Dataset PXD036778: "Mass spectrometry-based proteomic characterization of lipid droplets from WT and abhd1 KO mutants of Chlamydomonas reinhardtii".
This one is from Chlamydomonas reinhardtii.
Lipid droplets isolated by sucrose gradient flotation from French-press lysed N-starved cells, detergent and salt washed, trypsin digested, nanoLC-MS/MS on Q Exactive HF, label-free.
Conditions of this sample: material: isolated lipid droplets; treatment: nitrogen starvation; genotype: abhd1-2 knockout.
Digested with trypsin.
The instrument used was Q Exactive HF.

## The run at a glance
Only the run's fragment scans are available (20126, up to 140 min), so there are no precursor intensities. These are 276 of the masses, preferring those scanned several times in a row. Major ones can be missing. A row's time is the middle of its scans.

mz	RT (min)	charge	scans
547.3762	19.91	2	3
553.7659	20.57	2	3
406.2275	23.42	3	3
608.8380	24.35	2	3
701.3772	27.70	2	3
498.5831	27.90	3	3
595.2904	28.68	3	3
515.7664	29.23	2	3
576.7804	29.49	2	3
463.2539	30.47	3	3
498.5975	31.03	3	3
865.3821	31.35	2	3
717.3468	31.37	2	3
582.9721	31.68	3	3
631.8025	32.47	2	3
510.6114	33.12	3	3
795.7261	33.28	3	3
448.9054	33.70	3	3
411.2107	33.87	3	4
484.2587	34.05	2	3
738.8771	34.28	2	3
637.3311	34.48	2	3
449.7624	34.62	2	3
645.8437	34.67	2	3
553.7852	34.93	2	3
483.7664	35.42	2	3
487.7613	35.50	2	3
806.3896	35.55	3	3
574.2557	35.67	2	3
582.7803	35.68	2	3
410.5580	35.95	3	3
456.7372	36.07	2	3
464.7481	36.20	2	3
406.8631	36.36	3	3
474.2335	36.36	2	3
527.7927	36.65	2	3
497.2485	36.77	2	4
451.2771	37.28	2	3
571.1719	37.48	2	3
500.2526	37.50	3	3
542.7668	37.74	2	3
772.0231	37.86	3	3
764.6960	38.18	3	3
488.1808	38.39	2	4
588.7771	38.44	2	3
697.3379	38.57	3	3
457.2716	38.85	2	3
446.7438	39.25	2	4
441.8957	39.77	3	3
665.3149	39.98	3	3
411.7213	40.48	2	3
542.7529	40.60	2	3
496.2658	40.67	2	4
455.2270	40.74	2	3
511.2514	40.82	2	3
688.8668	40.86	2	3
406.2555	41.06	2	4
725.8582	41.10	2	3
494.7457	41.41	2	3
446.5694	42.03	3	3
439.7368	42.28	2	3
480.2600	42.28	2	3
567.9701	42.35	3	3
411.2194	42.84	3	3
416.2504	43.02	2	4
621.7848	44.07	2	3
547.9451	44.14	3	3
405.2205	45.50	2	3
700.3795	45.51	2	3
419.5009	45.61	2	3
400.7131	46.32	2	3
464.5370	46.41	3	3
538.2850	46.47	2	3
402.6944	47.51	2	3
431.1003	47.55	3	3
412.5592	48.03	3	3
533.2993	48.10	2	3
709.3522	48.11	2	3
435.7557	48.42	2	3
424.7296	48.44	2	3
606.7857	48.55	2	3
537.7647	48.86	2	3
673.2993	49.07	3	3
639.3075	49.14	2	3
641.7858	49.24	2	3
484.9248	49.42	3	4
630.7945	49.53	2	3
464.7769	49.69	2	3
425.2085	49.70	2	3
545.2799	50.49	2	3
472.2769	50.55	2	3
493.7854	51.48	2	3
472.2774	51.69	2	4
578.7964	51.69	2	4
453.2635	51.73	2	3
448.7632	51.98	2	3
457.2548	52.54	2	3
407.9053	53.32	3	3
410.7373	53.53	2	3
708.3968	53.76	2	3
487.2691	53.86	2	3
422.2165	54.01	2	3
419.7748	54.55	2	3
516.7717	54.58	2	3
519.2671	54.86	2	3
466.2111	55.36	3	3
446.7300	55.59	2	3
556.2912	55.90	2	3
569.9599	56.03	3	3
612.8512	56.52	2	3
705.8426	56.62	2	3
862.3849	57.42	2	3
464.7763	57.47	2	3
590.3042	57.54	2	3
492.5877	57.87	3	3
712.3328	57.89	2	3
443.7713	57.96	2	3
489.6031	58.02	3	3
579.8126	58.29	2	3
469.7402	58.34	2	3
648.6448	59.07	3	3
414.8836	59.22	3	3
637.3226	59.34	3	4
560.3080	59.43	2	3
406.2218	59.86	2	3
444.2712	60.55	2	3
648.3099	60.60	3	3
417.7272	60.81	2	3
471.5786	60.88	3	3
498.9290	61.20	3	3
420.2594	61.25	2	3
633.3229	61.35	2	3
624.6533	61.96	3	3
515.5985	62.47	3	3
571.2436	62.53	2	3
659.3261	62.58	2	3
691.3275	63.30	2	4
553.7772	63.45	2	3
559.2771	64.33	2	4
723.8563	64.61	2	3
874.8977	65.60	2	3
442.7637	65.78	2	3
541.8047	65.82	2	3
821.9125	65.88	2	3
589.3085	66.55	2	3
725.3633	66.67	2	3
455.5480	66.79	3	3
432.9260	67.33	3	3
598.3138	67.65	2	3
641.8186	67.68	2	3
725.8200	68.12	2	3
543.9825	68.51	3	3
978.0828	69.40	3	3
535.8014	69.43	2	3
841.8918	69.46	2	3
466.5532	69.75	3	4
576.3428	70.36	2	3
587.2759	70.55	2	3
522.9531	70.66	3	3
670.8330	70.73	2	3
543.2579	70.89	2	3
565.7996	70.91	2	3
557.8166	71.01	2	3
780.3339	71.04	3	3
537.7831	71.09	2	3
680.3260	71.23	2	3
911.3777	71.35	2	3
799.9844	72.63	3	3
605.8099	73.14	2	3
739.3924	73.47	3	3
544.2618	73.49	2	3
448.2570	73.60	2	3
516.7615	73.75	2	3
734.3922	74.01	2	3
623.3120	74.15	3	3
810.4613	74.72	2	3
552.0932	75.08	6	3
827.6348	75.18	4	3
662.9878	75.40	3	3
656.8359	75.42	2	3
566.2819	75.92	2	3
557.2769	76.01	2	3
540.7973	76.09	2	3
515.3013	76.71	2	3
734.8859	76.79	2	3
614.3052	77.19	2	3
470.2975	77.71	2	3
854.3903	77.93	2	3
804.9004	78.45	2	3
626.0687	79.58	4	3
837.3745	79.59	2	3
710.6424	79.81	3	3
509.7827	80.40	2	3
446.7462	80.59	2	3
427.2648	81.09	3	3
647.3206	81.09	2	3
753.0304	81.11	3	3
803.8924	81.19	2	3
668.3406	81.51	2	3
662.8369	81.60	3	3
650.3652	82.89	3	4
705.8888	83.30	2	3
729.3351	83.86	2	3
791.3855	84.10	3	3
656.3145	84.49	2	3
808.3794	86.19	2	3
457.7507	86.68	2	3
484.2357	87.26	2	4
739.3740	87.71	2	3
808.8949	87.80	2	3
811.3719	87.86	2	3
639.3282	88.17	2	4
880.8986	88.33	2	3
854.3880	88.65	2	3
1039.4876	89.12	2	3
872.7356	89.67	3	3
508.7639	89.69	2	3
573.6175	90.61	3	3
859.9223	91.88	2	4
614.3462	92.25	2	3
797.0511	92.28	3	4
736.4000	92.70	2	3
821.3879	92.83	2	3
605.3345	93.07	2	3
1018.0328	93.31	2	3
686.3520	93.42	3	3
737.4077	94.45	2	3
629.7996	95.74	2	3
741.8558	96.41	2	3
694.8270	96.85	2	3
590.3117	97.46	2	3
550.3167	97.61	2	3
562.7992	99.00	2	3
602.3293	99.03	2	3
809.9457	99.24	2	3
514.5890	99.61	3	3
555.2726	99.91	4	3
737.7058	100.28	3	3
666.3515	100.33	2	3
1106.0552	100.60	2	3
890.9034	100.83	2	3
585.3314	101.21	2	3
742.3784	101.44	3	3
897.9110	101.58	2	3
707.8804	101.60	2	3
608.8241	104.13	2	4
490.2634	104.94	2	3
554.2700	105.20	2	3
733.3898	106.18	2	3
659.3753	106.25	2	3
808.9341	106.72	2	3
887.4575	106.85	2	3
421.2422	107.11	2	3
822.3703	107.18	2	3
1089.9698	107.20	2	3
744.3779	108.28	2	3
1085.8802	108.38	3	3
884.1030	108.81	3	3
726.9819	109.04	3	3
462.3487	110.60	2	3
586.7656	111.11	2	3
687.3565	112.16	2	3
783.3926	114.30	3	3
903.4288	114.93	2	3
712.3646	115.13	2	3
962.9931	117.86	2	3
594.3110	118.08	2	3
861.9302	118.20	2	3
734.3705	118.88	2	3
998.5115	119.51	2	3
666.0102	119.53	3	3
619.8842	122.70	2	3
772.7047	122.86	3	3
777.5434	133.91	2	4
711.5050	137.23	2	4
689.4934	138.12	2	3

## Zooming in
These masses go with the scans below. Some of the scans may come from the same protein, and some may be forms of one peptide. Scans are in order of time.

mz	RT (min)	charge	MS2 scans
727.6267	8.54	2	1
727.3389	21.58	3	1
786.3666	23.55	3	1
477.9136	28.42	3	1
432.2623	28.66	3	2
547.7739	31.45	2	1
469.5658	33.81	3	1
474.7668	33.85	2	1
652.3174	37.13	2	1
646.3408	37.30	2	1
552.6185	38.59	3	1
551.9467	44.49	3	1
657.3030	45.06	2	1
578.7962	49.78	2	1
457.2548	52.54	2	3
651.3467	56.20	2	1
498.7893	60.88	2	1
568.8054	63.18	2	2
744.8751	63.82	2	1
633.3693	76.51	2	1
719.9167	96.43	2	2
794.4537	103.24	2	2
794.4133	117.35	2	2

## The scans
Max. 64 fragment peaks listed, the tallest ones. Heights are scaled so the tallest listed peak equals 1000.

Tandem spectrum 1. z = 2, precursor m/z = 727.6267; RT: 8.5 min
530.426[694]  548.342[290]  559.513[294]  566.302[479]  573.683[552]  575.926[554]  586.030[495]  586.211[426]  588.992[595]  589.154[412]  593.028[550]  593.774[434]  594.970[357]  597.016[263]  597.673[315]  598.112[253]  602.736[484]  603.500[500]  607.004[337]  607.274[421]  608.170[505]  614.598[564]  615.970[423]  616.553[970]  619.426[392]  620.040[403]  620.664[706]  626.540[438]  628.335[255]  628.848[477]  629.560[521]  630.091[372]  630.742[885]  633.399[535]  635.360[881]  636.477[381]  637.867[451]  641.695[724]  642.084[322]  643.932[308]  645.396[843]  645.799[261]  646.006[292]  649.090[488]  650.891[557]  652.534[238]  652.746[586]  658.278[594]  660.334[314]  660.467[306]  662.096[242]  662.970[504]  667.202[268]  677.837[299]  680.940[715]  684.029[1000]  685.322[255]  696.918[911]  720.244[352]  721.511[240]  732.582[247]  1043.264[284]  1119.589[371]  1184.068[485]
Candidate sequences: no peptide assigned

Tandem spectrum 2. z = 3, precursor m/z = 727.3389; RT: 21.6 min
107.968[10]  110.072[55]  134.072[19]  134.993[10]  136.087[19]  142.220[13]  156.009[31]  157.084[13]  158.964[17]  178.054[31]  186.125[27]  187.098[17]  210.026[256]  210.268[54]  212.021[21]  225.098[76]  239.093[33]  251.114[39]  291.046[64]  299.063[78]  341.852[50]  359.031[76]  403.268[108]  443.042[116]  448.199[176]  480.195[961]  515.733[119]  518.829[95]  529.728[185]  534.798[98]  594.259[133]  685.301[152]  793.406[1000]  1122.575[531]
Candidate sequences:
#1 (+42.01)-AHAHHTM(+15.99)DVESLSSSEGKAK: 90%
What each peak is:
107.968[10][?]  110.072[55][immonium H]  134.072[19][?]  134.993[10][?]  136.087[19][?]  142.220[13][?]  156.009[31][?]  157.084[13][?]  158.964[17][?]  178.054[31][?]  186.125[27][int GK]  187.098[17][?]  210.026[256][?]  210.268[54][?]  212.021[21][?]  225.098[76][?]  239.093[33][?]  251.114[39][b2+]  291.046[64][?]  299.063[78][?]  341.852[50][?]  359.031[76][?]  403.268[108][y4+]  443.042[116][?]  448.199[176][?]  480.195[961][b8++]  515.733[119][?]  518.829[95][?]  529.728[185][b9++]  534.798[98][?]  594.259[133][?]  685.301[152][b12-H2O++]  793.406[1000][y8+]  1122.575[531][y11+]

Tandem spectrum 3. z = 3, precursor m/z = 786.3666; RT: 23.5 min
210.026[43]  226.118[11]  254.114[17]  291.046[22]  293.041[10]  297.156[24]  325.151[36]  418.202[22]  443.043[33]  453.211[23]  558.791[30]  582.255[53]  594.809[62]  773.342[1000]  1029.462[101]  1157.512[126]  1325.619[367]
Candidate sequences:
#1 (-17.03)-QAAAQEAHGGKPAGAGAQPEEEGGR: 90%
What each peak is:
210.026[43][?]  226.118[11][a3+]  254.114[17][b3+]  291.046[22][?]  293.041[10][?]  297.156[24][a4+]  325.151[36][b4+]  418.202[22][y4+]  443.043[33][?]  453.211[23][b5+]  558.791[30][?]  582.255[53][b6+]  594.809[62][?]  773.342[1000][y7+]  1029.462[101][y10+]  1157.512[126][y12+]  1325.619[367][y14+]

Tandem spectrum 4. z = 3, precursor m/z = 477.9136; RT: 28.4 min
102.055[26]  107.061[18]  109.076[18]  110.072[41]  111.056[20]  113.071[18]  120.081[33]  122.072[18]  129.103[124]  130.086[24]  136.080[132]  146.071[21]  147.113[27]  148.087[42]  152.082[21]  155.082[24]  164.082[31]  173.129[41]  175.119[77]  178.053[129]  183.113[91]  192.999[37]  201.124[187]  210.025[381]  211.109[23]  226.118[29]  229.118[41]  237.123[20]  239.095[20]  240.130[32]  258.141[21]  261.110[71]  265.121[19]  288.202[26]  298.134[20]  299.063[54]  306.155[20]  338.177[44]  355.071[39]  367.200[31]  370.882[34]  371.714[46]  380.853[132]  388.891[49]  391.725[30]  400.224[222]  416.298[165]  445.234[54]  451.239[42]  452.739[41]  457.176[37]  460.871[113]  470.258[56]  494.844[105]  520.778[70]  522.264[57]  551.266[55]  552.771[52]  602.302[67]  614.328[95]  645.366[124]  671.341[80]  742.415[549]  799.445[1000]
Candidate sequences:
#1 EVVTGM(+15.99)GPGGDLRK: 99%
What each peak is:
102.055[26][a1+]  107.061[18][?]  109.076[18][?]  110.072[41][?]  111.056[20][?]  113.071[18][?]  120.081[33][?]  122.072[18][?]  129.103[124][y1-H2O+]  130.086[24][y1-NH3+]  136.080[132][?]  146.071[21][?]  147.113[27][y1+]  148.087[42][?]  152.082[21][?]  155.082[24][int GP]  164.082[31][?]  173.129[41][?]  175.119[77][?]  178.053[129][?]  183.113[91][?]  192.999[37][?]  201.124[187][a2+]  210.025[381][?]  211.109[23][b2-H2O+]  226.118[29][?]  229.118[41][b2+]  237.123[20][?]  239.095[20][?]  240.130[32][?]  258.141[21][?]  261.110[71][?]  265.121[19][?]  288.202[26][?]  298.134[20][?]  299.063[54][?]  306.155[20][?]  338.177[44][?]  355.071[39][?]  367.200[31][?]  370.882[34][?]  371.714[46][y7++]  380.853[132][?]  388.891[49][?]  391.725[30][?]  400.224[222][y8++]  416.298[165][y3+]  445.234[54][?]  451.239[42][?]  452.739[41][?]  457.176[37][?]  460.871[113][?]  470.258[56][?]  494.844[105][?]  520.778[70][y11-CH4SO++]  522.264[57][?]  551.266[55][?]  552.771[52][y11++]  602.302[67][y12++]  614.328[95][?]  645.366[124][y6+]  671.341[80][?]  742.415[549][y7+]  799.445[1000][y8+]

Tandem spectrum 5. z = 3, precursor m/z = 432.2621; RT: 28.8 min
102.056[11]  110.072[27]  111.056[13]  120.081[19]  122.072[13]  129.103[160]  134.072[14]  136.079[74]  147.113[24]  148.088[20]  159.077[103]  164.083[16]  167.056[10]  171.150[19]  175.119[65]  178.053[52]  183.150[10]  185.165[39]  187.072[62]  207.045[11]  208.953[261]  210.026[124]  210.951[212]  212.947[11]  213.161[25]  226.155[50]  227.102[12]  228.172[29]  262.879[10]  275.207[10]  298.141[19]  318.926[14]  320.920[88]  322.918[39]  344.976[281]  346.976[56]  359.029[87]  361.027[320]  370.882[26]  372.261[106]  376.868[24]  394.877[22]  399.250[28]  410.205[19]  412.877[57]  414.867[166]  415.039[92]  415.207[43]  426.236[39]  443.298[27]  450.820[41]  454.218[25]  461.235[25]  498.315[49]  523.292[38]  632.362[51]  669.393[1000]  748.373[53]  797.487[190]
Candidate sequences:
#1 DALVVKPEAPKK: 99%
What each peak is:
102.056[11][immonium E]  110.072[27][?]  111.056[13][?]  120.081[19][?]  122.072[13][?]  129.103[160][y1-H2O+]  134.072[14][?]  136.079[74][?]  147.113[24][y1+]  148.088[20][?]  159.077[103][a2+]  164.083[16][?]  167.056[10][?]  171.150[19][?]  175.119[65][?]  178.053[52][?]  183.150[10][?]  185.165[39][?]  187.072[62][b2+]  207.045[11][?]  208.953[261][?]  210.026[124][?]  210.951[212][?]  212.947[11][?]  213.161[25][?]  226.155[50][?]  227.102[12][?]  228.172[29][?]  262.879[10][?]  275.207[10][y2+]  298.141[19][int PEA]  318.926[14][?]  320.920[88][?]  322.918[39][?]  344.976[281][?]  346.976[56][?]  359.029[87][?]  361.027[320][?]  370.882[26][?]  372.261[106][y3+]  376.868[24][?]  394.877[22][?]  399.250[28][y7++]  410.205[19][?]  412.877[57][?]  414.867[166][?]  415.039[92][?]  415.207[43][?]  426.236[39][int KPEA]  443.298[27][y4+]  450.820[41][?]  454.218[25][?]  461.235[25][?]  498.315[49][y9++]  523.292[38][int PEAPK]  632.362[51][?]  669.393[1000][y6+]  748.373[53][?]  797.487[190][y7+]

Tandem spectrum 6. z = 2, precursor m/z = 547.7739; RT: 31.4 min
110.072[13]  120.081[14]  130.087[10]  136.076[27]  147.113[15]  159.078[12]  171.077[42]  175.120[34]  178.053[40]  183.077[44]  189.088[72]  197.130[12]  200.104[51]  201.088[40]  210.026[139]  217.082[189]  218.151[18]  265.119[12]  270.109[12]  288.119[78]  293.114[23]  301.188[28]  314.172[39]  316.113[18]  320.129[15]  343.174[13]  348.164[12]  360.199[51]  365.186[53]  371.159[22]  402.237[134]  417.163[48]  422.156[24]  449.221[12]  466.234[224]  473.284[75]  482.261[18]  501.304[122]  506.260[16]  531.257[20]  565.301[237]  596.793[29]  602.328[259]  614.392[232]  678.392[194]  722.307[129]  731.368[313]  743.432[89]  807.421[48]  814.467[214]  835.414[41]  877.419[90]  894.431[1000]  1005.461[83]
Candidate sequences:
#1 TDAELVTM(+15.99)AK: 99%
What each peak is:
110.072[13][?]  120.081[14][?]  130.087[10][y1-NH3+]  136.076[27][?]  147.113[15][y1+]  159.078[12][?]  171.077[42][?]  175.120[34][?]  178.053[40][?]  183.077[44][?]  189.088[72][a2+]  197.130[12][?]  200.104[51][?]  201.088[40][?]  210.026[139][?]  217.082[189][b2+]  218.151[18][y2+]  265.119[12][?]  270.109[12][b3-H2O+]  288.119[78][b3+]  293.114[23][?]  301.188[28][y3-CH4SO+]  314.172[39][int AEL]  316.113[18][int DAE]  320.129[15][int TM(+15.99)A]  343.174[13][?]  348.164[12][y3-NH3+]  360.199[51][?]  365.186[53][y3+]  371.159[22][?]  402.237[134][y4-CH4SO+]  417.163[48][b4+]  422.156[24][?]  449.221[12][?]  466.234[224][y4+]  473.284[75][?]  482.261[18][?]  501.304[122][y5-CH4SO+]  506.260[16][?]  531.257[20][?]  565.301[237][y5+]  596.793[29][?]  602.328[259][?]  614.392[232][y6-CH4SO+]  678.392[194][y6+]  722.307[129][?]  731.368[313][?]  743.432[89][y7-CH4SO+]  807.421[48][y7+]  814.467[214][y8-CH4SO+]  835.414[41][?]  877.419[90][?]  894.431[1000][?]  1005.461[83][?]

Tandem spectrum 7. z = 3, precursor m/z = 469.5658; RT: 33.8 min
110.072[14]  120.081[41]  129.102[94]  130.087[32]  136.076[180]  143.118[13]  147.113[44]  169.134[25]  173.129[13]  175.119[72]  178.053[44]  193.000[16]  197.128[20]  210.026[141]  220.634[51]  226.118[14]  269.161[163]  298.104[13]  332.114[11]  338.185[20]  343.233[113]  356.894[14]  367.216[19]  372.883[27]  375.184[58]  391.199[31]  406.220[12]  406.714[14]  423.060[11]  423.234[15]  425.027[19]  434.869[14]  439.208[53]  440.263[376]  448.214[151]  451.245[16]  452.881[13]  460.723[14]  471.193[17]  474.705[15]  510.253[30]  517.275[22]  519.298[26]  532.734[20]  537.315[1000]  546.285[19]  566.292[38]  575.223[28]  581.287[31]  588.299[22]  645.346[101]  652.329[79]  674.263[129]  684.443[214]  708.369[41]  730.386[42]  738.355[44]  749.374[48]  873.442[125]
Candidate sequences:
#1 (+42.01)-GSEDKDFKDPVK: 35%
What each peak is:
110.072[14][?]  120.081[41][immonium F]  129.102[94][y1-H2O+]  130.087[32][y1-NH3+]  136.076[180][?]  143.118[13][?]  147.113[44][y1+]  169.134[25][?]  173.129[13][?]  175.119[72][?]  178.053[44][?]  193.000[16][?]  197.128[20][?]  210.026[141][?]  220.634[51][?]  226.118[14][?]  269.161[163][?]  298.104[13][b3-H2O+]  332.114[11][?]  338.185[20][?]  343.233[113][y3+]  356.894[14][?]  367.216[19][y6++]  372.883[27][?]  375.184[58][?]  391.199[31][?]  406.220[12][?]  406.714[14][?]  423.060[11][?]  423.234[15][?]  425.027[19][?]  434.869[14][?]  439.208[53][?]  440.263[376][?]  448.214[151][?]  451.245[16][?]  452.881[13][?]  460.723[14][?]  471.193[17][?]  474.705[15][?]  510.253[30][?]  517.275[22][?]  519.298[26][?]  532.734[20][b9++]  537.315[1000][?]  546.285[19][y9++]  566.292[38][?]  575.223[28][?]  581.287[31][?]  588.299[22][?]  645.346[101][?]  652.329[79][?]  674.263[129][b6+]  684.443[214][?]  708.369[41][?]  730.386[42][?]  738.355[44][?]  749.374[48][?]  873.442[125][?]

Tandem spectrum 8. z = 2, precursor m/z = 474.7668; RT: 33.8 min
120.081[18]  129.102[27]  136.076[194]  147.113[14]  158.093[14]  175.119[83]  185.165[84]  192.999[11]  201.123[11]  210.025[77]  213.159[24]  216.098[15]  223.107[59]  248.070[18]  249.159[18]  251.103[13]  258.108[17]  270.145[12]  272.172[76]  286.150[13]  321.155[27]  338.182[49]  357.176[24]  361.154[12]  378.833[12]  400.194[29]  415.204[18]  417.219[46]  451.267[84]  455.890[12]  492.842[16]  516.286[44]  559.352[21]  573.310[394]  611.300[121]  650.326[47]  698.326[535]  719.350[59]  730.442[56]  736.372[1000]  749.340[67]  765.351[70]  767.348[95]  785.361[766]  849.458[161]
Candidate sequences:
#1 VLYGVNQR: 99%
What each peak is:
120.081[18][?]  129.102[27][?]  136.076[194][immonium Y]  147.113[14][?]  158.093[14][y1-NH3+]  175.119[83][y1+]  185.165[84][a2+]  192.999[11][?]  201.123[11][?]  210.025[77][?]  213.159[24][b2+]  216.098[15][?]  223.107[59][?]  248.070[18][?]  249.159[18][?]  251.103[13][?]  258.108[17][?]  270.145[12][?]  272.172[76][?]  286.150[13][y2-NH3+]  321.155[27][?]  338.182[49][?]  357.176[24][?]  361.154[12][?]  378.833[12][?]  400.194[29][y3-NH3+]  415.204[18][?]  417.219[46][y3+]  451.267[84][?]  455.890[12][?]  492.842[16][?]  516.286[44][y4+]  559.352[21][?]  573.310[394][y5+]  611.300[121][?]  650.326[47][?]  698.326[535][?]  719.350[59][y6-NH3+]  730.442[56][?]  736.372[1000][y6+]  749.340[67][?]  765.351[70][?]  767.348[95][?]  785.361[766][?]  849.458[161][y7+]
Likely co-fragmented peptide: YSSC(+57.02)LYR (2+, m/z 474.72): 251.10 [b2+], 338.18 [y2+], 451.27 [y3+], 611.30 [y4+], 698.33 [y5+], 785.36 [y6+]

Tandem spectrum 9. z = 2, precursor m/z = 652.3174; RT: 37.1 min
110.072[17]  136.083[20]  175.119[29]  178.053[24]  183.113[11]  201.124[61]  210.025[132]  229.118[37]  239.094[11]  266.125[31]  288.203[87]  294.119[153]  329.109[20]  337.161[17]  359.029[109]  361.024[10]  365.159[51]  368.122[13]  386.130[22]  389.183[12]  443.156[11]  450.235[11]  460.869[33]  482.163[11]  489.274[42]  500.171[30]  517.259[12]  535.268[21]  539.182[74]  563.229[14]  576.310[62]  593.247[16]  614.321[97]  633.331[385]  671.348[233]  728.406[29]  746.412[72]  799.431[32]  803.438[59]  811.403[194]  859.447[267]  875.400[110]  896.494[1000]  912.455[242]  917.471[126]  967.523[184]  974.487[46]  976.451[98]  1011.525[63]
Compared with scan 4, the neutral mass is about 128.10 Da lighter. Shared peaks include that scan's b2+. Shifted by that mass: scan 4's y3+ to 288.20 (y2+ here), y7+ to 614.32 (y6+ here), y8+ to 671.35 (y7+ here).
Candidate sequences:
#1 EVVTGM(+15.99)GPGGDLR: 99%
What each peak is:
110.072[17][?]  136.083[20][?]  175.119[29][y1+]  178.053[24][?]  183.113[11][?]  201.124[61][a2+]  210.025[132][?]  229.118[37][b2+]  239.094[11][?]  266.125[31][?]  288.203[87][y2+]  294.119[153][?]  329.109[20][?]  337.161[17][?]  359.029[109][?]  361.024[10][?]  365.159[51][?]  368.122[13][?]  386.130[22][?]  389.183[12][?]  443.156[11][?]  450.235[11][?]  460.869[33][?]  482.163[11][?]  489.274[42][?]  500.171[30][?]  517.259[12][?]  535.268[21][?]  539.182[74][?]  563.229[14][?]  576.310[62][?]  593.247[16][?]  614.321[97][y6+]  633.331[385][?]  671.348[233][y7+]  728.406[29][?]  746.412[72][?]  799.431[32][?]  803.438[59][?]  811.403[194][y9-CH4SO+]  859.447[267][?]  875.400[110][y9+]  896.494[1000][?]  912.455[242][y10-CH4SO+]  917.471[126][?]  967.523[184][?]  974.487[46][?]  976.451[98][y10+]  1011.525[63][y11-CH4SO+]

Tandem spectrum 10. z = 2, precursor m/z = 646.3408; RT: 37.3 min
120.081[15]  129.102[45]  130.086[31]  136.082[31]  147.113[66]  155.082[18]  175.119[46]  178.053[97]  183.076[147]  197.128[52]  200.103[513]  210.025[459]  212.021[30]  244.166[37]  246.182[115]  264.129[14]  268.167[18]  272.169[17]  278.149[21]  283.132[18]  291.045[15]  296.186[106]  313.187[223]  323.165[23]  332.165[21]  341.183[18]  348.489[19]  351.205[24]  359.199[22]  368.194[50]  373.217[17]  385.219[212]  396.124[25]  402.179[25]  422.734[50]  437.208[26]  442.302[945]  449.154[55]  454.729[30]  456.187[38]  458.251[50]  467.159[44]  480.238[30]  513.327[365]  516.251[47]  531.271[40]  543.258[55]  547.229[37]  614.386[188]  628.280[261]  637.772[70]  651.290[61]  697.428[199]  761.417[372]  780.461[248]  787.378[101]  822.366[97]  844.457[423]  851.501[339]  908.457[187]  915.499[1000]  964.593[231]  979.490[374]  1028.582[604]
Candidate sequences:
#1 AQLAM(+15.99)M(+15.99)TAPVVK: 99%
What each peak is:
120.081[15][?]  129.102[45][y1-H2O+]  130.086[31][y1-NH3+]  136.082[31][?]  147.113[66][y1+]  155.082[18][?]  175.119[46][?]  178.053[97][?]  183.076[147][b2-NH3+]  197.128[52][?]  200.103[513][b2+]  210.025[459][?]  212.021[30][?]  244.166[37][?]  246.182[115][y2+]  264.129[14][?]  268.167[18][int APV]  272.169[17][?]  278.149[21][?]  283.132[18][?]  291.045[15][?]  296.186[106][?]  313.187[223][b3+]  323.165[23][?]  332.165[21][int LAM(+15.99)]  341.183[18][?]  348.489[19][?]  351.205[24][?]  359.199[22][?]  368.194[50][?]  373.217[17][?]  385.219[212][?]  396.124[25][int M(+15.99)M(+15.99)T]  402.179[25][?]  422.734[50][y8-CH4SO++]  437.208[26][?]  442.302[945][y4+]  449.154[55][?]  454.729[30][y8++]  456.187[38][?]  458.251[50][?]  467.159[44][int AM(+15.99)M(+15.99)T]  480.238[30][?]  513.327[365][?]  516.251[47][?]  531.271[40][?]  543.258[55][?]  547.229[37][?]  614.386[188][y6+]  628.280[261][?]  637.772[70][?]  651.290[61][?]  697.428[199][y7-CH4SO+]  761.417[372][y7+]  780.461[248][?]  787.378[101][?]  822.366[97][?]  844.457[423][y8-CH4SO+]  851.501[339][?]  908.457[187][y8+]  915.499[1000][y9-CH4SO+]  964.593[231][?]  979.490[374][y9+]  1028.582[604][y10-CH4SO+]

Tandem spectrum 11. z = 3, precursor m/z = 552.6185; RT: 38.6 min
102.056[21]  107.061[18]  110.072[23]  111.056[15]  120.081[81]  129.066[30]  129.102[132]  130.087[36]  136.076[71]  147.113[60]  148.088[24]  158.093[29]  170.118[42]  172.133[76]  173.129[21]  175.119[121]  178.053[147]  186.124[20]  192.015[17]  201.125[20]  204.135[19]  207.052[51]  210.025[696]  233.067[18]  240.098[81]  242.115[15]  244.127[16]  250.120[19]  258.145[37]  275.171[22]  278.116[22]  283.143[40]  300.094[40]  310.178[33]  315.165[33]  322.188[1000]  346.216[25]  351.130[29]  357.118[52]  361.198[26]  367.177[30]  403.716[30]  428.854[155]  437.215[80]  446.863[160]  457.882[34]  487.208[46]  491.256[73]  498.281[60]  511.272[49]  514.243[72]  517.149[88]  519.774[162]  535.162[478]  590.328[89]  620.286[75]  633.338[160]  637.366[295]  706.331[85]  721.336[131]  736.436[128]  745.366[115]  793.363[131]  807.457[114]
Candidate sequences:
#1 QQQFETSAVGKAAYK: 90%
What each peak is:
102.056[21][immonium E]  107.061[18][?]  110.072[23][?]  111.056[15][?]  120.081[81][immonium F]  129.066[30][?]  129.102[132][y1-H2O+]  130.087[36][y1-NH3+]  136.076[71][immonium Y]  147.113[60][y1+]  148.088[24][?]  158.093[29][?]  170.118[42][?]  172.133[76][?]  173.129[21][?]  175.119[121][?]  178.053[147][?]  186.124[20][?]  192.015[17][?]  201.125[20][?]  204.135[19][?]  207.052[51][?]  210.025[696][?]  233.067[18][?]  240.098[81][b2-NH3+]  242.115[15][?]  244.127[16][?]  250.120[19][?]  258.145[37][?]  275.171[22][?]  278.116[22][?]  283.143[40][?]  300.094[40][?]  310.178[33][y2+]  315.165[33][?]  322.188[1000][?]  346.216[25][?]  351.130[29][?]  357.118[52][?]  361.198[26][?]  367.177[30][b3-H2O+]  403.716[30][?]  428.854[155][?]  437.215[80][?]  446.863[160][?]  457.882[34][?]  487.208[46][?]  491.256[73][?]  498.281[60][y10++]  511.272[49][?]  514.243[72][b4-H2O+]  517.149[88][?]  519.774[162][?]  535.162[478][?]  590.328[89][?]  620.286[75][?]  633.338[160][?]  637.366[295][y6+]  706.331[85][?]  721.336[131][?]  736.436[128][y7+]  745.366[115][?]  793.363[131][?]  807.457[114][?]

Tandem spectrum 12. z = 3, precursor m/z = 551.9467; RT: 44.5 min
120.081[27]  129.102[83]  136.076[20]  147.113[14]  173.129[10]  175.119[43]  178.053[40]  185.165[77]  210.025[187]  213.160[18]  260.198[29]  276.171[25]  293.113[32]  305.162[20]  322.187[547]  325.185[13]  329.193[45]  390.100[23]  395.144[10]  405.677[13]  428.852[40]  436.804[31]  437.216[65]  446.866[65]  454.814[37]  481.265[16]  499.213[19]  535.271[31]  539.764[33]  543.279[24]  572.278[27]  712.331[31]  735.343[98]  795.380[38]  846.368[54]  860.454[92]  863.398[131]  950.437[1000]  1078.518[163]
Candidate sequences:
#1 LVESFKSQYNEGPR: 99%
What each peak is:
120.081[27][immonium F]  129.102[83][?]  136.076[20][immonium Y]  147.113[14][?]  173.129[10][?]  175.119[43][y1+]  178.053[40][?]  185.165[77][a2+]  210.025[187][?]  213.160[18][b2+]  260.198[29][?]  276.171[25][int FK]  293.113[32][?]  305.162[20][?]  322.187[547][?]  325.185[13][?]  329.193[45][y3+]  390.100[23][?]  395.144[10][?]  405.677[13][?]  428.852[40][?]  436.804[31][?]  437.216[65][?]  446.866[65][?]  454.814[37][?]  481.265[16][?]  499.213[19][?]  535.271[31][?]  539.764[33][y9++]  543.279[24][?]  572.278[27][y5+]  712.331[31][y12-H2O++]  735.343[98][y6+]  795.380[38][?]  846.368[54][y7-NH3+]  860.454[92][?]  863.398[131][y7+]  950.437[1000][y8+]  1078.518[163][y9+]

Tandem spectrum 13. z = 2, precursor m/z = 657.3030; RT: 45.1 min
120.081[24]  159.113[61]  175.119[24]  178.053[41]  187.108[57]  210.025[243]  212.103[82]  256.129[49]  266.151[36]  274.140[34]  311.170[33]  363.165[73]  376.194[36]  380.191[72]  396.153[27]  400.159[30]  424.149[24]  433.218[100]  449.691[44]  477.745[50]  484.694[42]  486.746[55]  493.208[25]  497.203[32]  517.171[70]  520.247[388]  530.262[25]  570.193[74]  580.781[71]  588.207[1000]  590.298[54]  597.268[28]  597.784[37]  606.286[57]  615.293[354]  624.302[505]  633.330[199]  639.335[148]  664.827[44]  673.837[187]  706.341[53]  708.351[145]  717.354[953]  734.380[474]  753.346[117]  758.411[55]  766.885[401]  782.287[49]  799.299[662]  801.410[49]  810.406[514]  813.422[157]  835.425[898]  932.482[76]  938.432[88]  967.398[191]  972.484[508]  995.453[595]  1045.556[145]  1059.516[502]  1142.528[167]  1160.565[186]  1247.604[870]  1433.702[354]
Candidate sequences: none found

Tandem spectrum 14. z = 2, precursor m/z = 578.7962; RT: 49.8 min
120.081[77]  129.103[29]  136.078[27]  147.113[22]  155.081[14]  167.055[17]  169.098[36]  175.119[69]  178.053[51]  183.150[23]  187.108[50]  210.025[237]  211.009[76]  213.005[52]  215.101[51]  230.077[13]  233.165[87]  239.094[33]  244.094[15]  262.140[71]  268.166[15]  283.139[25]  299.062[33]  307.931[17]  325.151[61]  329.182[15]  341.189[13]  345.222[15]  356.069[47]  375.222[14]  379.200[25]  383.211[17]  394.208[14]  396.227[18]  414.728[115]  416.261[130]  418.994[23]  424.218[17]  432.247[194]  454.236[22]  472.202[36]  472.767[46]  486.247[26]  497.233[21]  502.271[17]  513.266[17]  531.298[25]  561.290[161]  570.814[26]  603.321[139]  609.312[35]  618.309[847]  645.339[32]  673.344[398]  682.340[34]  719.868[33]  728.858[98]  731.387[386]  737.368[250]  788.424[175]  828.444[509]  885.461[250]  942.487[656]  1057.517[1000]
Candidate sequences: unassigned

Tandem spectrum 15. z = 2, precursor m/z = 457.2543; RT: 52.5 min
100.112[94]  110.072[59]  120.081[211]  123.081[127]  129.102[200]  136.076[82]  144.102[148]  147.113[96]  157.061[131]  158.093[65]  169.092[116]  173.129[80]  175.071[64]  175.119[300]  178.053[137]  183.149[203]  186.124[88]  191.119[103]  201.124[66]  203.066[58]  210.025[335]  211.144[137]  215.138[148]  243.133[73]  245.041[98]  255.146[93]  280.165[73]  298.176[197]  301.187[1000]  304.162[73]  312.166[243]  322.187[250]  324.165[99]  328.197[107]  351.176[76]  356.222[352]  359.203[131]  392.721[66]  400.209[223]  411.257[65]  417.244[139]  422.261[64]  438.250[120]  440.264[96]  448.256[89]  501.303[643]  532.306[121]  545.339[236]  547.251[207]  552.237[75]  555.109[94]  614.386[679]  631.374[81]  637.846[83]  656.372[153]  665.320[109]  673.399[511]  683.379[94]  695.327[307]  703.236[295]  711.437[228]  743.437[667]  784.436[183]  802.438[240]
Candidate sequences:
#1 SDPLSLPGK: 99%
What each peak is:
100.112[94][?]  110.072[59][?]  120.081[211][?]  123.081[127][?]  129.102[200][y1-H2O+]  136.076[82][?]  144.102[148][?]  147.113[96][y1+]  157.061[131][?]  158.093[65][?]  169.092[116][?]  173.129[80][?]  175.071[64][a2+]  175.119[300][?]  178.053[137][?]  183.149[203][?]  186.124[88][y2-H2O+]  191.119[103][?]  201.124[66][?]  203.066[58][b2+]  210.025[335][?]  211.144[137][?]  215.138[148][?]  243.133[73][?]  245.041[98][?]  255.146[93][?]  280.165[73][int PLS-H2O]  298.176[197][int PLS]  301.187[1000][y3+]  304.162[73][?]  312.166[243][?]  322.187[250][?]  324.165[99][?]  328.197[107][?]  351.176[76][?]  356.222[352][y7++]  359.203[131][?]  392.721[66][?]  400.209[223][?]  411.257[65][int PLSL]  417.244[139][?]  422.261[64][?]  438.250[120][?]  440.264[96][?]  448.256[89][?]  501.303[643][y5+]  532.306[121][?]  545.339[236][?]  547.251[207][?]  552.237[75][?]  555.109[94][?]  614.386[679][y6+]  631.374[81][?]  637.846[83][?]  656.372[153][?]  665.320[109][?]  673.399[511][?]  683.379[94][?]  695.327[307][?]  703.236[295][?]  711.437[228][y7+]  743.437[667][?]  784.436[183][?]  802.438[240][?]

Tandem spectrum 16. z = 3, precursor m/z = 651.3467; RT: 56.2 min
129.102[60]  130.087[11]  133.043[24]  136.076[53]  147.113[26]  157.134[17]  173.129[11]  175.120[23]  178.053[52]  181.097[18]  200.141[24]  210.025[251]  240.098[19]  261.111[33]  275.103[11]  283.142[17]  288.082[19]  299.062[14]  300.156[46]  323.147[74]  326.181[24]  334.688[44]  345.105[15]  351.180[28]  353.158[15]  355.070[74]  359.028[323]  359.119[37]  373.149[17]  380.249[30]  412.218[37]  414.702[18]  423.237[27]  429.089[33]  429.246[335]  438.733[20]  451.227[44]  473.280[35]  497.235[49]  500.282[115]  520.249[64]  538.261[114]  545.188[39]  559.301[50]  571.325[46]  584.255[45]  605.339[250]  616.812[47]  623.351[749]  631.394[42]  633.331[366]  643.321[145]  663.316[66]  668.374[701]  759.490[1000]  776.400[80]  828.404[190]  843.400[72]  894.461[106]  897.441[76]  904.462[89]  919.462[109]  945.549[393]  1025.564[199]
Candidate sequences:
#1 VKPDQGVSTLVC(+57.02)PAAPNAK: 90%
What each peak is:
129.102[60][y1-H2O+]  130.087[11][y1-NH3+]  133.043[24][immonium C(cam)]  136.076[53][?]  147.113[26][y1+]  157.134[17][?]  173.129[11][?]  175.120[23][?]  178.053[52][?]  181.097[18][?]  200.141[24][y2-H2O+]  210.025[251][?]  240.098[19][?]  261.111[33][?]  275.103[11][?]  283.142[17][int APN]  288.082[19][?]  299.062[14][?]  300.156[46][?]  323.147[74][?]  326.181[24][y7-NH3++]  334.688[44][y7++]  345.105[15][?]  351.180[28][?]  353.158[15][?]  355.070[74][?]  359.028[323][?]  359.119[37][?]  373.149[17][?]  380.249[30][?]  412.218[37][y4-NH3+]  414.702[18][y8++]  423.237[27][?]  429.089[33][?]  429.246[335][y4+]  438.733[20][?]  451.227[44][int PAAPN]  473.280[35][?]  497.235[49][int PDQGV]  500.282[115][y5+]  520.249[64][?]  538.261[114][?]  545.188[39][?]  559.301[50][?]  571.325[46][y6+]  584.255[45][?]  605.339[250][?]  616.812[47][?]  623.351[749][?]  631.394[42][?]  633.331[366][?]  643.321[145][?]  663.316[66][?]  668.374[701][y7+]  759.490[1000][?]  776.400[80][?]  828.404[190][y8+]  843.400[72][?]  894.461[106][b9-H2O+]  897.441[76][?]  904.462[89][?]  919.462[109][?]  945.549[393][?]  1025.564[199][b10+]

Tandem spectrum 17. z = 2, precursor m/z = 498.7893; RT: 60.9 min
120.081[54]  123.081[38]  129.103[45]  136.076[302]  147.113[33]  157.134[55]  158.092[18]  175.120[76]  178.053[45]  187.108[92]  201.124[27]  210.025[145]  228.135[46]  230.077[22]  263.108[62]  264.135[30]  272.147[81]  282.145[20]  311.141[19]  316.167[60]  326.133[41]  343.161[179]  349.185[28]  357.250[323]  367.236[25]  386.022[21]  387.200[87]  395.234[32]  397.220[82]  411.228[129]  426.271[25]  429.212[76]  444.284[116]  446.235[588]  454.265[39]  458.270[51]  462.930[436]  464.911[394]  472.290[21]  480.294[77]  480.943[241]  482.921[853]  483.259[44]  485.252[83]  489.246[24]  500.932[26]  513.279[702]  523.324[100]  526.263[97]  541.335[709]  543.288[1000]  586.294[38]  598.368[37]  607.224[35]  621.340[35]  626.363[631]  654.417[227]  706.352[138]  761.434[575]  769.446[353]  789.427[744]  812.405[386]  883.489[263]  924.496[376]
Candidate sequences:
#1 LNDLPSPIK: 99%
What each peak is:
120.081[54][?]  123.081[38][?]  129.103[45][y1-H2O+]  136.076[302][?]  147.113[33][y1+]  157.134[55][?]  158.092[18][?]  175.120[76][?]  178.053[45][?]  187.108[92][?]  201.124[27][?]  210.025[145][?]  228.135[46][b2+]  230.077[22][?]  263.108[62][?]  264.135[30][int PSP-H2O]  272.147[81][?]  282.145[20][int PSP]  311.141[19][?]  316.167[60][?]  326.133[41][b3-NH3+]  343.161[179][b3+]  349.185[28][?]  357.250[323][y3+]  367.236[25][?]  386.022[21][?]  387.200[87][?]  395.234[32][?]  397.220[82][?]  411.228[129][?]  426.271[25][y4-H2O+]  429.212[76][?]  444.284[116][y4+]  446.235[588][?]  454.265[39][?]  458.270[51][?]  462.930[436][?]  464.911[394][?]  472.290[21][?]  480.294[77][?]  480.943[241][?]  482.921[853][?]  483.259[44][?]  485.252[83][?]  489.246[24][?]  500.932[26][?]  513.279[702][?]  523.324[100][y5-H2O+]  526.263[97][?]  541.335[709][y5+]  543.288[1000][?]  586.294[38][?]  598.368[37][?]  607.224[35][?]  621.340[35][?]  626.363[631][?]  654.417[227][y6+]  706.352[138][?]  761.434[575][?]  769.446[353][y7+]  789.427[744][?]  812.405[386][?]  883.489[263][y8+]  924.496[376][?]
Likely co-fragmented peptide: QRLDLYYPPSSR (3+, m/z 498.93): 175.12 [y1+], 349.19 [y3+], 446.24 [y4+], 513.28 [b4+], 543.29 [y5+], 626.36 [b5+], 706.35 [y6+], 789.43 [b6+]

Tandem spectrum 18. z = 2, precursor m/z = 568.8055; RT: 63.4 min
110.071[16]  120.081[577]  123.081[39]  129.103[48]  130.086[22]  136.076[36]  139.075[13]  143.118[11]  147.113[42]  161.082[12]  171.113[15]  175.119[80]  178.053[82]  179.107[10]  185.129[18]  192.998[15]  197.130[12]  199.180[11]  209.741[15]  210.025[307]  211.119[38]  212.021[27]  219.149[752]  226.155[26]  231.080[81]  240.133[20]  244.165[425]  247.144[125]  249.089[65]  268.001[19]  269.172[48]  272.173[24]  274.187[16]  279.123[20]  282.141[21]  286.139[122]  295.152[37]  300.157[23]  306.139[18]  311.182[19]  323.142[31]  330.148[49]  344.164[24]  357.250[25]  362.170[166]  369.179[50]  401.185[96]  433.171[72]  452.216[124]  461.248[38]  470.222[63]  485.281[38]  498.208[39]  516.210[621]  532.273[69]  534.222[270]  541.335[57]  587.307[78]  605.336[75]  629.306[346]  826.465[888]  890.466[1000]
Candidate sequences:
#1 FVDAVM(+15.99)TIPK: 99%
What each peak is:
110.071[16][?]  120.081[577][immonium F]  123.081[39][?]  129.103[48][y1-H2O+]  130.086[22][y1-NH3+]  136.076[36][?]  139.075[13][?]  143.118[11][int AV-CO]  147.113[42][y1+]  161.082[12][?]  171.113[15][int AV]  175.119[80][?]  178.053[82][?]  179.107[10][?]  185.129[18][?]  192.998[15][?]  197.130[12][?]  199.180[11][?]  209.741[15][?]  210.025[307][?]  211.119[38][?]  212.021[27][?]  219.149[752][a2+]  226.155[26][y2-H2O+]  231.080[81][int M(+15.99)T-H2O]  240.133[20][?]  244.165[425][y2+]  247.144[125][b2+]  249.089[65][int M(+15.99)T]  268.001[19][?]  269.172[48][?]  272.173[24][?]  274.187[16][?]  279.123[20][?]  282.141[21][?]  286.139[122][int VDA]  295.152[37][?]  300.157[23][?]  306.139[18][?]  311.182[19][?]  323.142[31][?]  330.148[49][?]  344.164[24][b3-H2O+]  357.250[25][y3+]  362.170[166][b3+]  369.179[50][?]  401.185[96][?]  433.171[72][?]  452.216[124][?]  461.248[38][?]  470.222[63][?]  485.281[38][?]  498.208[39][?]  516.210[621][?]  532.273[69][b5+]  534.222[270][?]  541.335[57][y5-CH4SO+]  587.307[78][?]  605.336[75][y5+]  629.306[346][?]  826.465[888][y8-CH4SO+]  890.466[1000][y8+]

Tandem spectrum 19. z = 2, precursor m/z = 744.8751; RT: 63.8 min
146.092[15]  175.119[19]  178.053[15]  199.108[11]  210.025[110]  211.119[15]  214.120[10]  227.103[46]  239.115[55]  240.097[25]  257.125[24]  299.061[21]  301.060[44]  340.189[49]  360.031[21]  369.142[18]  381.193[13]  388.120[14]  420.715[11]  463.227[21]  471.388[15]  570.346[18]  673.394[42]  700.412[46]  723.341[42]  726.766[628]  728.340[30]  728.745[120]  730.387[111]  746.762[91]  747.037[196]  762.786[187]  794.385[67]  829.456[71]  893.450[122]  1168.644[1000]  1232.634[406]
Candidate sequences:
#1 QQPELVALM(+15.99)SGSGR: 90%
What each peak is:
146.092[15][?]  175.119[19][y1+]  178.053[15][?]  199.108[11][?]  210.025[110][?]  211.119[15][?]  214.120[10][?]  227.103[46][?]  239.115[55][b2-H2O+]  240.097[25][b2-NH3+]  257.125[24][b2+]  299.061[21][?]  301.060[44][?]  340.189[49][int PEL]  360.031[21][?]  369.142[18][?]  381.193[13][?]  388.120[14][?]  420.715[11][?]  463.227[21][y5+]  471.388[15][?]  570.346[18][?]  673.394[42][?]  700.412[46][?]  723.341[42][y7+]  726.766[628][?]  728.340[30][?]  728.745[120][?]  730.387[111][y8-CH4SO+]  746.762[91][?]  747.037[196][?]  762.786[187][?]  794.385[67][y8+]  829.456[71][y9-CH4SO+]  893.450[122][y9+]  1168.644[1000][?]  1232.634[406][y12+]

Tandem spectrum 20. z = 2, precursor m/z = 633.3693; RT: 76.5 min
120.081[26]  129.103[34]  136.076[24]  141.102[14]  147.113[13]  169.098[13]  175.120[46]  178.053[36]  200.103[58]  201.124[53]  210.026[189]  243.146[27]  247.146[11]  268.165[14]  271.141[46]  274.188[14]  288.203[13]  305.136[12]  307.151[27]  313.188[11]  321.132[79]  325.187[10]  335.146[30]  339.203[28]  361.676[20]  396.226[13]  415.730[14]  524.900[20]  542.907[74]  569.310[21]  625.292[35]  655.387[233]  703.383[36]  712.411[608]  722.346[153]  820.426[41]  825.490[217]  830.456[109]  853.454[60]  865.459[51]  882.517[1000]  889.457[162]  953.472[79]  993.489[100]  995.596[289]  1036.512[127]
Candidate sequences:
#1 AAGALGLGPVAAAAR: 99%
What each peak is:
120.081[26][?]  129.103[34][?]  136.076[24][?]  141.102[14][?]  147.113[13][?]  169.098[13][?]  175.120[46][y1+]  178.053[36][?]  200.103[58][b3+]  201.124[53][?]  210.026[189][?]  243.146[27][a4+]  247.146[11][?]  268.165[14][int LGP]  271.141[46][b4+]  274.188[14][?]  288.203[13][?]  305.136[12][?]  307.151[27][?]  313.188[11][int AGAL]  321.132[79][?]  325.187[10][int GLGP]  335.146[30][?]  339.203[28][int PVAA]  361.676[20][?]  396.226[13][?]  415.730[14][?]  524.900[20][?]  542.907[74][?]  569.310[21][?]  625.292[35][?]  655.387[233][y7+]  703.383[36][?]  712.411[608][y8+]  722.346[153][?]  820.426[41][?]  825.490[217][y9+]  830.456[109][?]  853.454[60][?]  865.459[51][?]  882.517[1000][y10+]  889.457[162][?]  953.472[79][?]  993.489[100][?]  995.596[289][y11+]  1036.512[127][?]

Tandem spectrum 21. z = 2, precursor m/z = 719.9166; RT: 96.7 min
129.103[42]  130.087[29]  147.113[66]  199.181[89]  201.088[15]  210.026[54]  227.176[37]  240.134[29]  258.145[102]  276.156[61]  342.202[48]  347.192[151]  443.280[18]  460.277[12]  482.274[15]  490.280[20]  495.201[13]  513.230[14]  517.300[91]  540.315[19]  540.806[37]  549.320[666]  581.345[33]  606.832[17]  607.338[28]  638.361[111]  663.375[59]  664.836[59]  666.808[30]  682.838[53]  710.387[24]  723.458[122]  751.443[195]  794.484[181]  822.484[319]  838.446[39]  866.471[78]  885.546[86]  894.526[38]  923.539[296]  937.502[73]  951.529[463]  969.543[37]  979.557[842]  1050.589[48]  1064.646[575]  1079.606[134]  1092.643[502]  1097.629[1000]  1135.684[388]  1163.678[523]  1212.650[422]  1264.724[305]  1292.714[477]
Candidate sequences:
#1 LLDPDRLVGIAEK: 99%
What each peak is:
129.103[42][y1-H2O+]  130.087[29][y1-NH3+]  147.113[66][y1+]  199.181[89][a2+]  201.088[15][int AE]  210.026[54][?]  227.176[37][b2+]  240.134[29][?]  258.145[102][y2-H2O+]  276.156[61][y2+]  342.202[48][b3+]  347.192[151][y3+]  443.280[18][y8++]  460.277[12][y4+]  482.274[15][int PDRL]  490.280[20][b9++]  495.201[13][?]  513.230[14][?]  517.300[91][y5+]  540.315[19][y10-H2O++]  540.806[37][y10-NH3++]  549.320[666][y10++]  581.345[33][int PDRLV]  606.832[17][y11++]  607.338[28][?]  638.361[111][int PDRLVG]  663.375[59][y12++]  664.836[59][?]  666.808[30][?]  682.838[53][?]  710.387[24][b6+]  723.458[122][?]  751.443[195][?]  794.484[181][?]  822.484[319][?]  838.446[39][?]  866.471[78][?]  885.546[86][y8+]  894.526[38][?]  923.539[296][?]  937.502[73][?]  951.529[463][?]  969.543[37][?]  979.557[842][b9+]  1050.589[48][?]  1064.646[575][a10+]  1079.606[134][?]  1092.643[502][b10+]  1097.629[1000][y10+]  1135.684[388][a11+]  1163.678[523][b11+]  1212.650[422][y11+]  1264.724[305][a12+]  1292.714[477][b12+]

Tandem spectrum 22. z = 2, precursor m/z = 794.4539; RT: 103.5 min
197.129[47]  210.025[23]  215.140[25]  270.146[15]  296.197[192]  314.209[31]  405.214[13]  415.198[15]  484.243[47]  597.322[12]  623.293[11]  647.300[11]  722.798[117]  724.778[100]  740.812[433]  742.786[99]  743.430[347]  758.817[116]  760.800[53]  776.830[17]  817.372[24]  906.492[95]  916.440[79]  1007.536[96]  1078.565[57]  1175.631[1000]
Candidate sequences:
#1 ITVVPATYPASEVLK: 99%
What each peak is:
197.129[47][b2-H2O+]  210.025[23][?]  215.140[25][b2+]  270.146[15][int PAT]  296.197[192][b3-H2O+]  314.209[31][b3+]  405.214[13][?]  415.198[15][?]  484.243[47][int PASEV]  597.322[12][int PASEVL]  623.293[11][?]  647.300[11][?]  722.798[117][?]  724.778[100][?]  740.812[433][?]  742.786[99][?]  743.430[347][y7+]  758.817[116][?]  760.800[53][?]  776.830[17][?]  817.372[24][?]  906.492[95][y8+]  916.440[79][?]  1007.536[96][y9+]  1078.565[57][y10+]  1175.631[1000][y11+]

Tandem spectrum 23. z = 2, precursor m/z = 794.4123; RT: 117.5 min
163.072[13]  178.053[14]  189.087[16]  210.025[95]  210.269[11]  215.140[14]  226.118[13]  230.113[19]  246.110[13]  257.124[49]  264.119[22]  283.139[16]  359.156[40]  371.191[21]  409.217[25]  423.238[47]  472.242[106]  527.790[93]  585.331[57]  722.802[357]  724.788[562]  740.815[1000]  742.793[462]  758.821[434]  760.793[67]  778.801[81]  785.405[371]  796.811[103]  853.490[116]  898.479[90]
Candidate sequences:
#1 ITQELAEIVGGAAATSG: 90%
What each peak is:
163.072[13][y2+]  178.053[14][?]  189.087[16][?]  210.025[95][?]  210.269[11][?]  215.140[14][b2+]  226.118[13][?]  230.113[19][?]  246.110[13][y3-H2O+]  257.124[49][?]  264.119[22][y3+]  283.139[16][?]  359.156[40][?]  371.191[21][?]  409.217[25][?]  423.238[47][?]  472.242[106][b4+]  527.790[93][?]  585.331[57][b5+]  722.802[357][?]  724.788[562][?]  740.815[1000][?]  742.793[462][?]  758.821[434][?]  760.793[67][?]  778.801[81][?]  785.405[371][b7+]  796.811[103][?]  853.490[116][?]  898.479[90][b8+]

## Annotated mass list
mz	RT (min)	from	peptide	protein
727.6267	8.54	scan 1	unknown	-
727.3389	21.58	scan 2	(+42.01)-AHAHHTM(+15.99)DVESLSSSEGKAK	GPR1/FUN34/yaaH family protein (A0A2K3CP19)
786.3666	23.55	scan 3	(-17.03)-QAAAQEAHGGKPAGAGAQPEEEGGR	AB hydrolase-1 domain-containing protein (A0A2K3CVL0)
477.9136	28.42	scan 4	EVVTGM(+15.99)GPGGDLRK	Uncharacterized protein (A0A2K3DE33)
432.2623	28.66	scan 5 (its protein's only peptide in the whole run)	DALVVKPEAPKK	PURA (rests on one peptide)
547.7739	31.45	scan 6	TDAELVTM(+15.99)AK	Carbamoyl phosphate synthase arginine-specific small chain (A8IMN5)
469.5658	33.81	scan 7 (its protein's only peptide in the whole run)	(+42.01)-GSEDKDFKDPVK (only a guess)	Translocation protein SEC62 (A8I8A8), if the peptide is right (rests on one peptide)
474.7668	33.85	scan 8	VLYGVNQR	ATPC
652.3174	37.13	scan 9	EVVTGM(+15.99)GPGGDLR	Uncharacterized protein (A0A2K3DE33)
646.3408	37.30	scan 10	AQLAM(+15.99)M(+15.99)TAPVVK	GPR1/FUN34/yaaH family protein (A0A2K3CP19)
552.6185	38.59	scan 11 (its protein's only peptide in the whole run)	QQQFETSAVGKAAYK	Uncharacterized protein (A8I9E5) (rests on one peptide)
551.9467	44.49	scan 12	LVESFKSQYNEGPR	60S ribosomal protein L7a (A0A2K3D4Q4)
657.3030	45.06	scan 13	unknown	-
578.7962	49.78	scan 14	unknown	-
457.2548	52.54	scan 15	SDPLSLPGK	NAD(P) transhydrogenase, mitochondrial (A8JCP5)
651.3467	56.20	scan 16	VKPDQGVSTLVC(+57.02)PAAPNAK	Hydroxyproline-rich cell wall protein (A0A2K3CSG2)
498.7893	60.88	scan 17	LNDLPSPIK	Hydroxyproline-rich cell wall protein (A0A2K3CSG2)
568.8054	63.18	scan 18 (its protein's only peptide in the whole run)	FVDAVM(+15.99)TIPK	EZY11 (rests on one peptide)
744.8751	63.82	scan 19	QQPELVALM(+15.99)SGSGR	AB hydrolase-1 domain-containing protein (A0A2K3CVL0)
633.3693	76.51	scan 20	AAGALGLGPVAAAAR	AB hydrolase-1 domain-containing protein (A0A2K3CVL0)
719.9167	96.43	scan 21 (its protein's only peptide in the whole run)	LLDPDRLVGIAEK	cox2a (rests on one peptide)
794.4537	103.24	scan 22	ITVVPATYPASEVLK	Carbamoyl phosphate synthase arginine-specific small chain (A8IMN5)
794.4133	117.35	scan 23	ITQELAEIVGGAAATSG	ATPC

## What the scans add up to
- Scans 2 and 10: 2 peptides of GPR1/FUN34/yaaH family protein (CHLRE_17g702950v5, A0A2K3CP19). These scans cover residues 2-33 of its 223 residues.
- Scans 3, 19 and 20: 3 peptides of AB hydrolase-1 domain-containing protein (CHLRE_16g673553v5, A0A2K3CVL0). These scans cover residues 170-209 and 307-320 of its 373 residues.
- Scans 4 and 9: 2 peptides of Uncharacterized protein (CHLRE_09g390282v5, A0A2K3DE33). These scans cover residues 79-92 of its 404 residues.
- Scans 6 and 22: 2 peptides of Carbamoyl phosphate synthase arginine-specific small chain (CHLRE_06g308500v5, A8IMN5). These scans cover residues 217-226 and 294-308 of its 461 residues.
- Scans 8 and 23: 2 peptides of ATP synthase gamma chain, chloroplastic (ATPC, P12113). These scans cover residues 85-92 and 342-358 of its 358 residues.
- Scans 16 and 17: 2 peptides of Hydroxyproline-rich cell wall protein (CHLRE_16g693500v5, A0A2K3CSG2). These scans cover residues 154-181 of its 421 residues.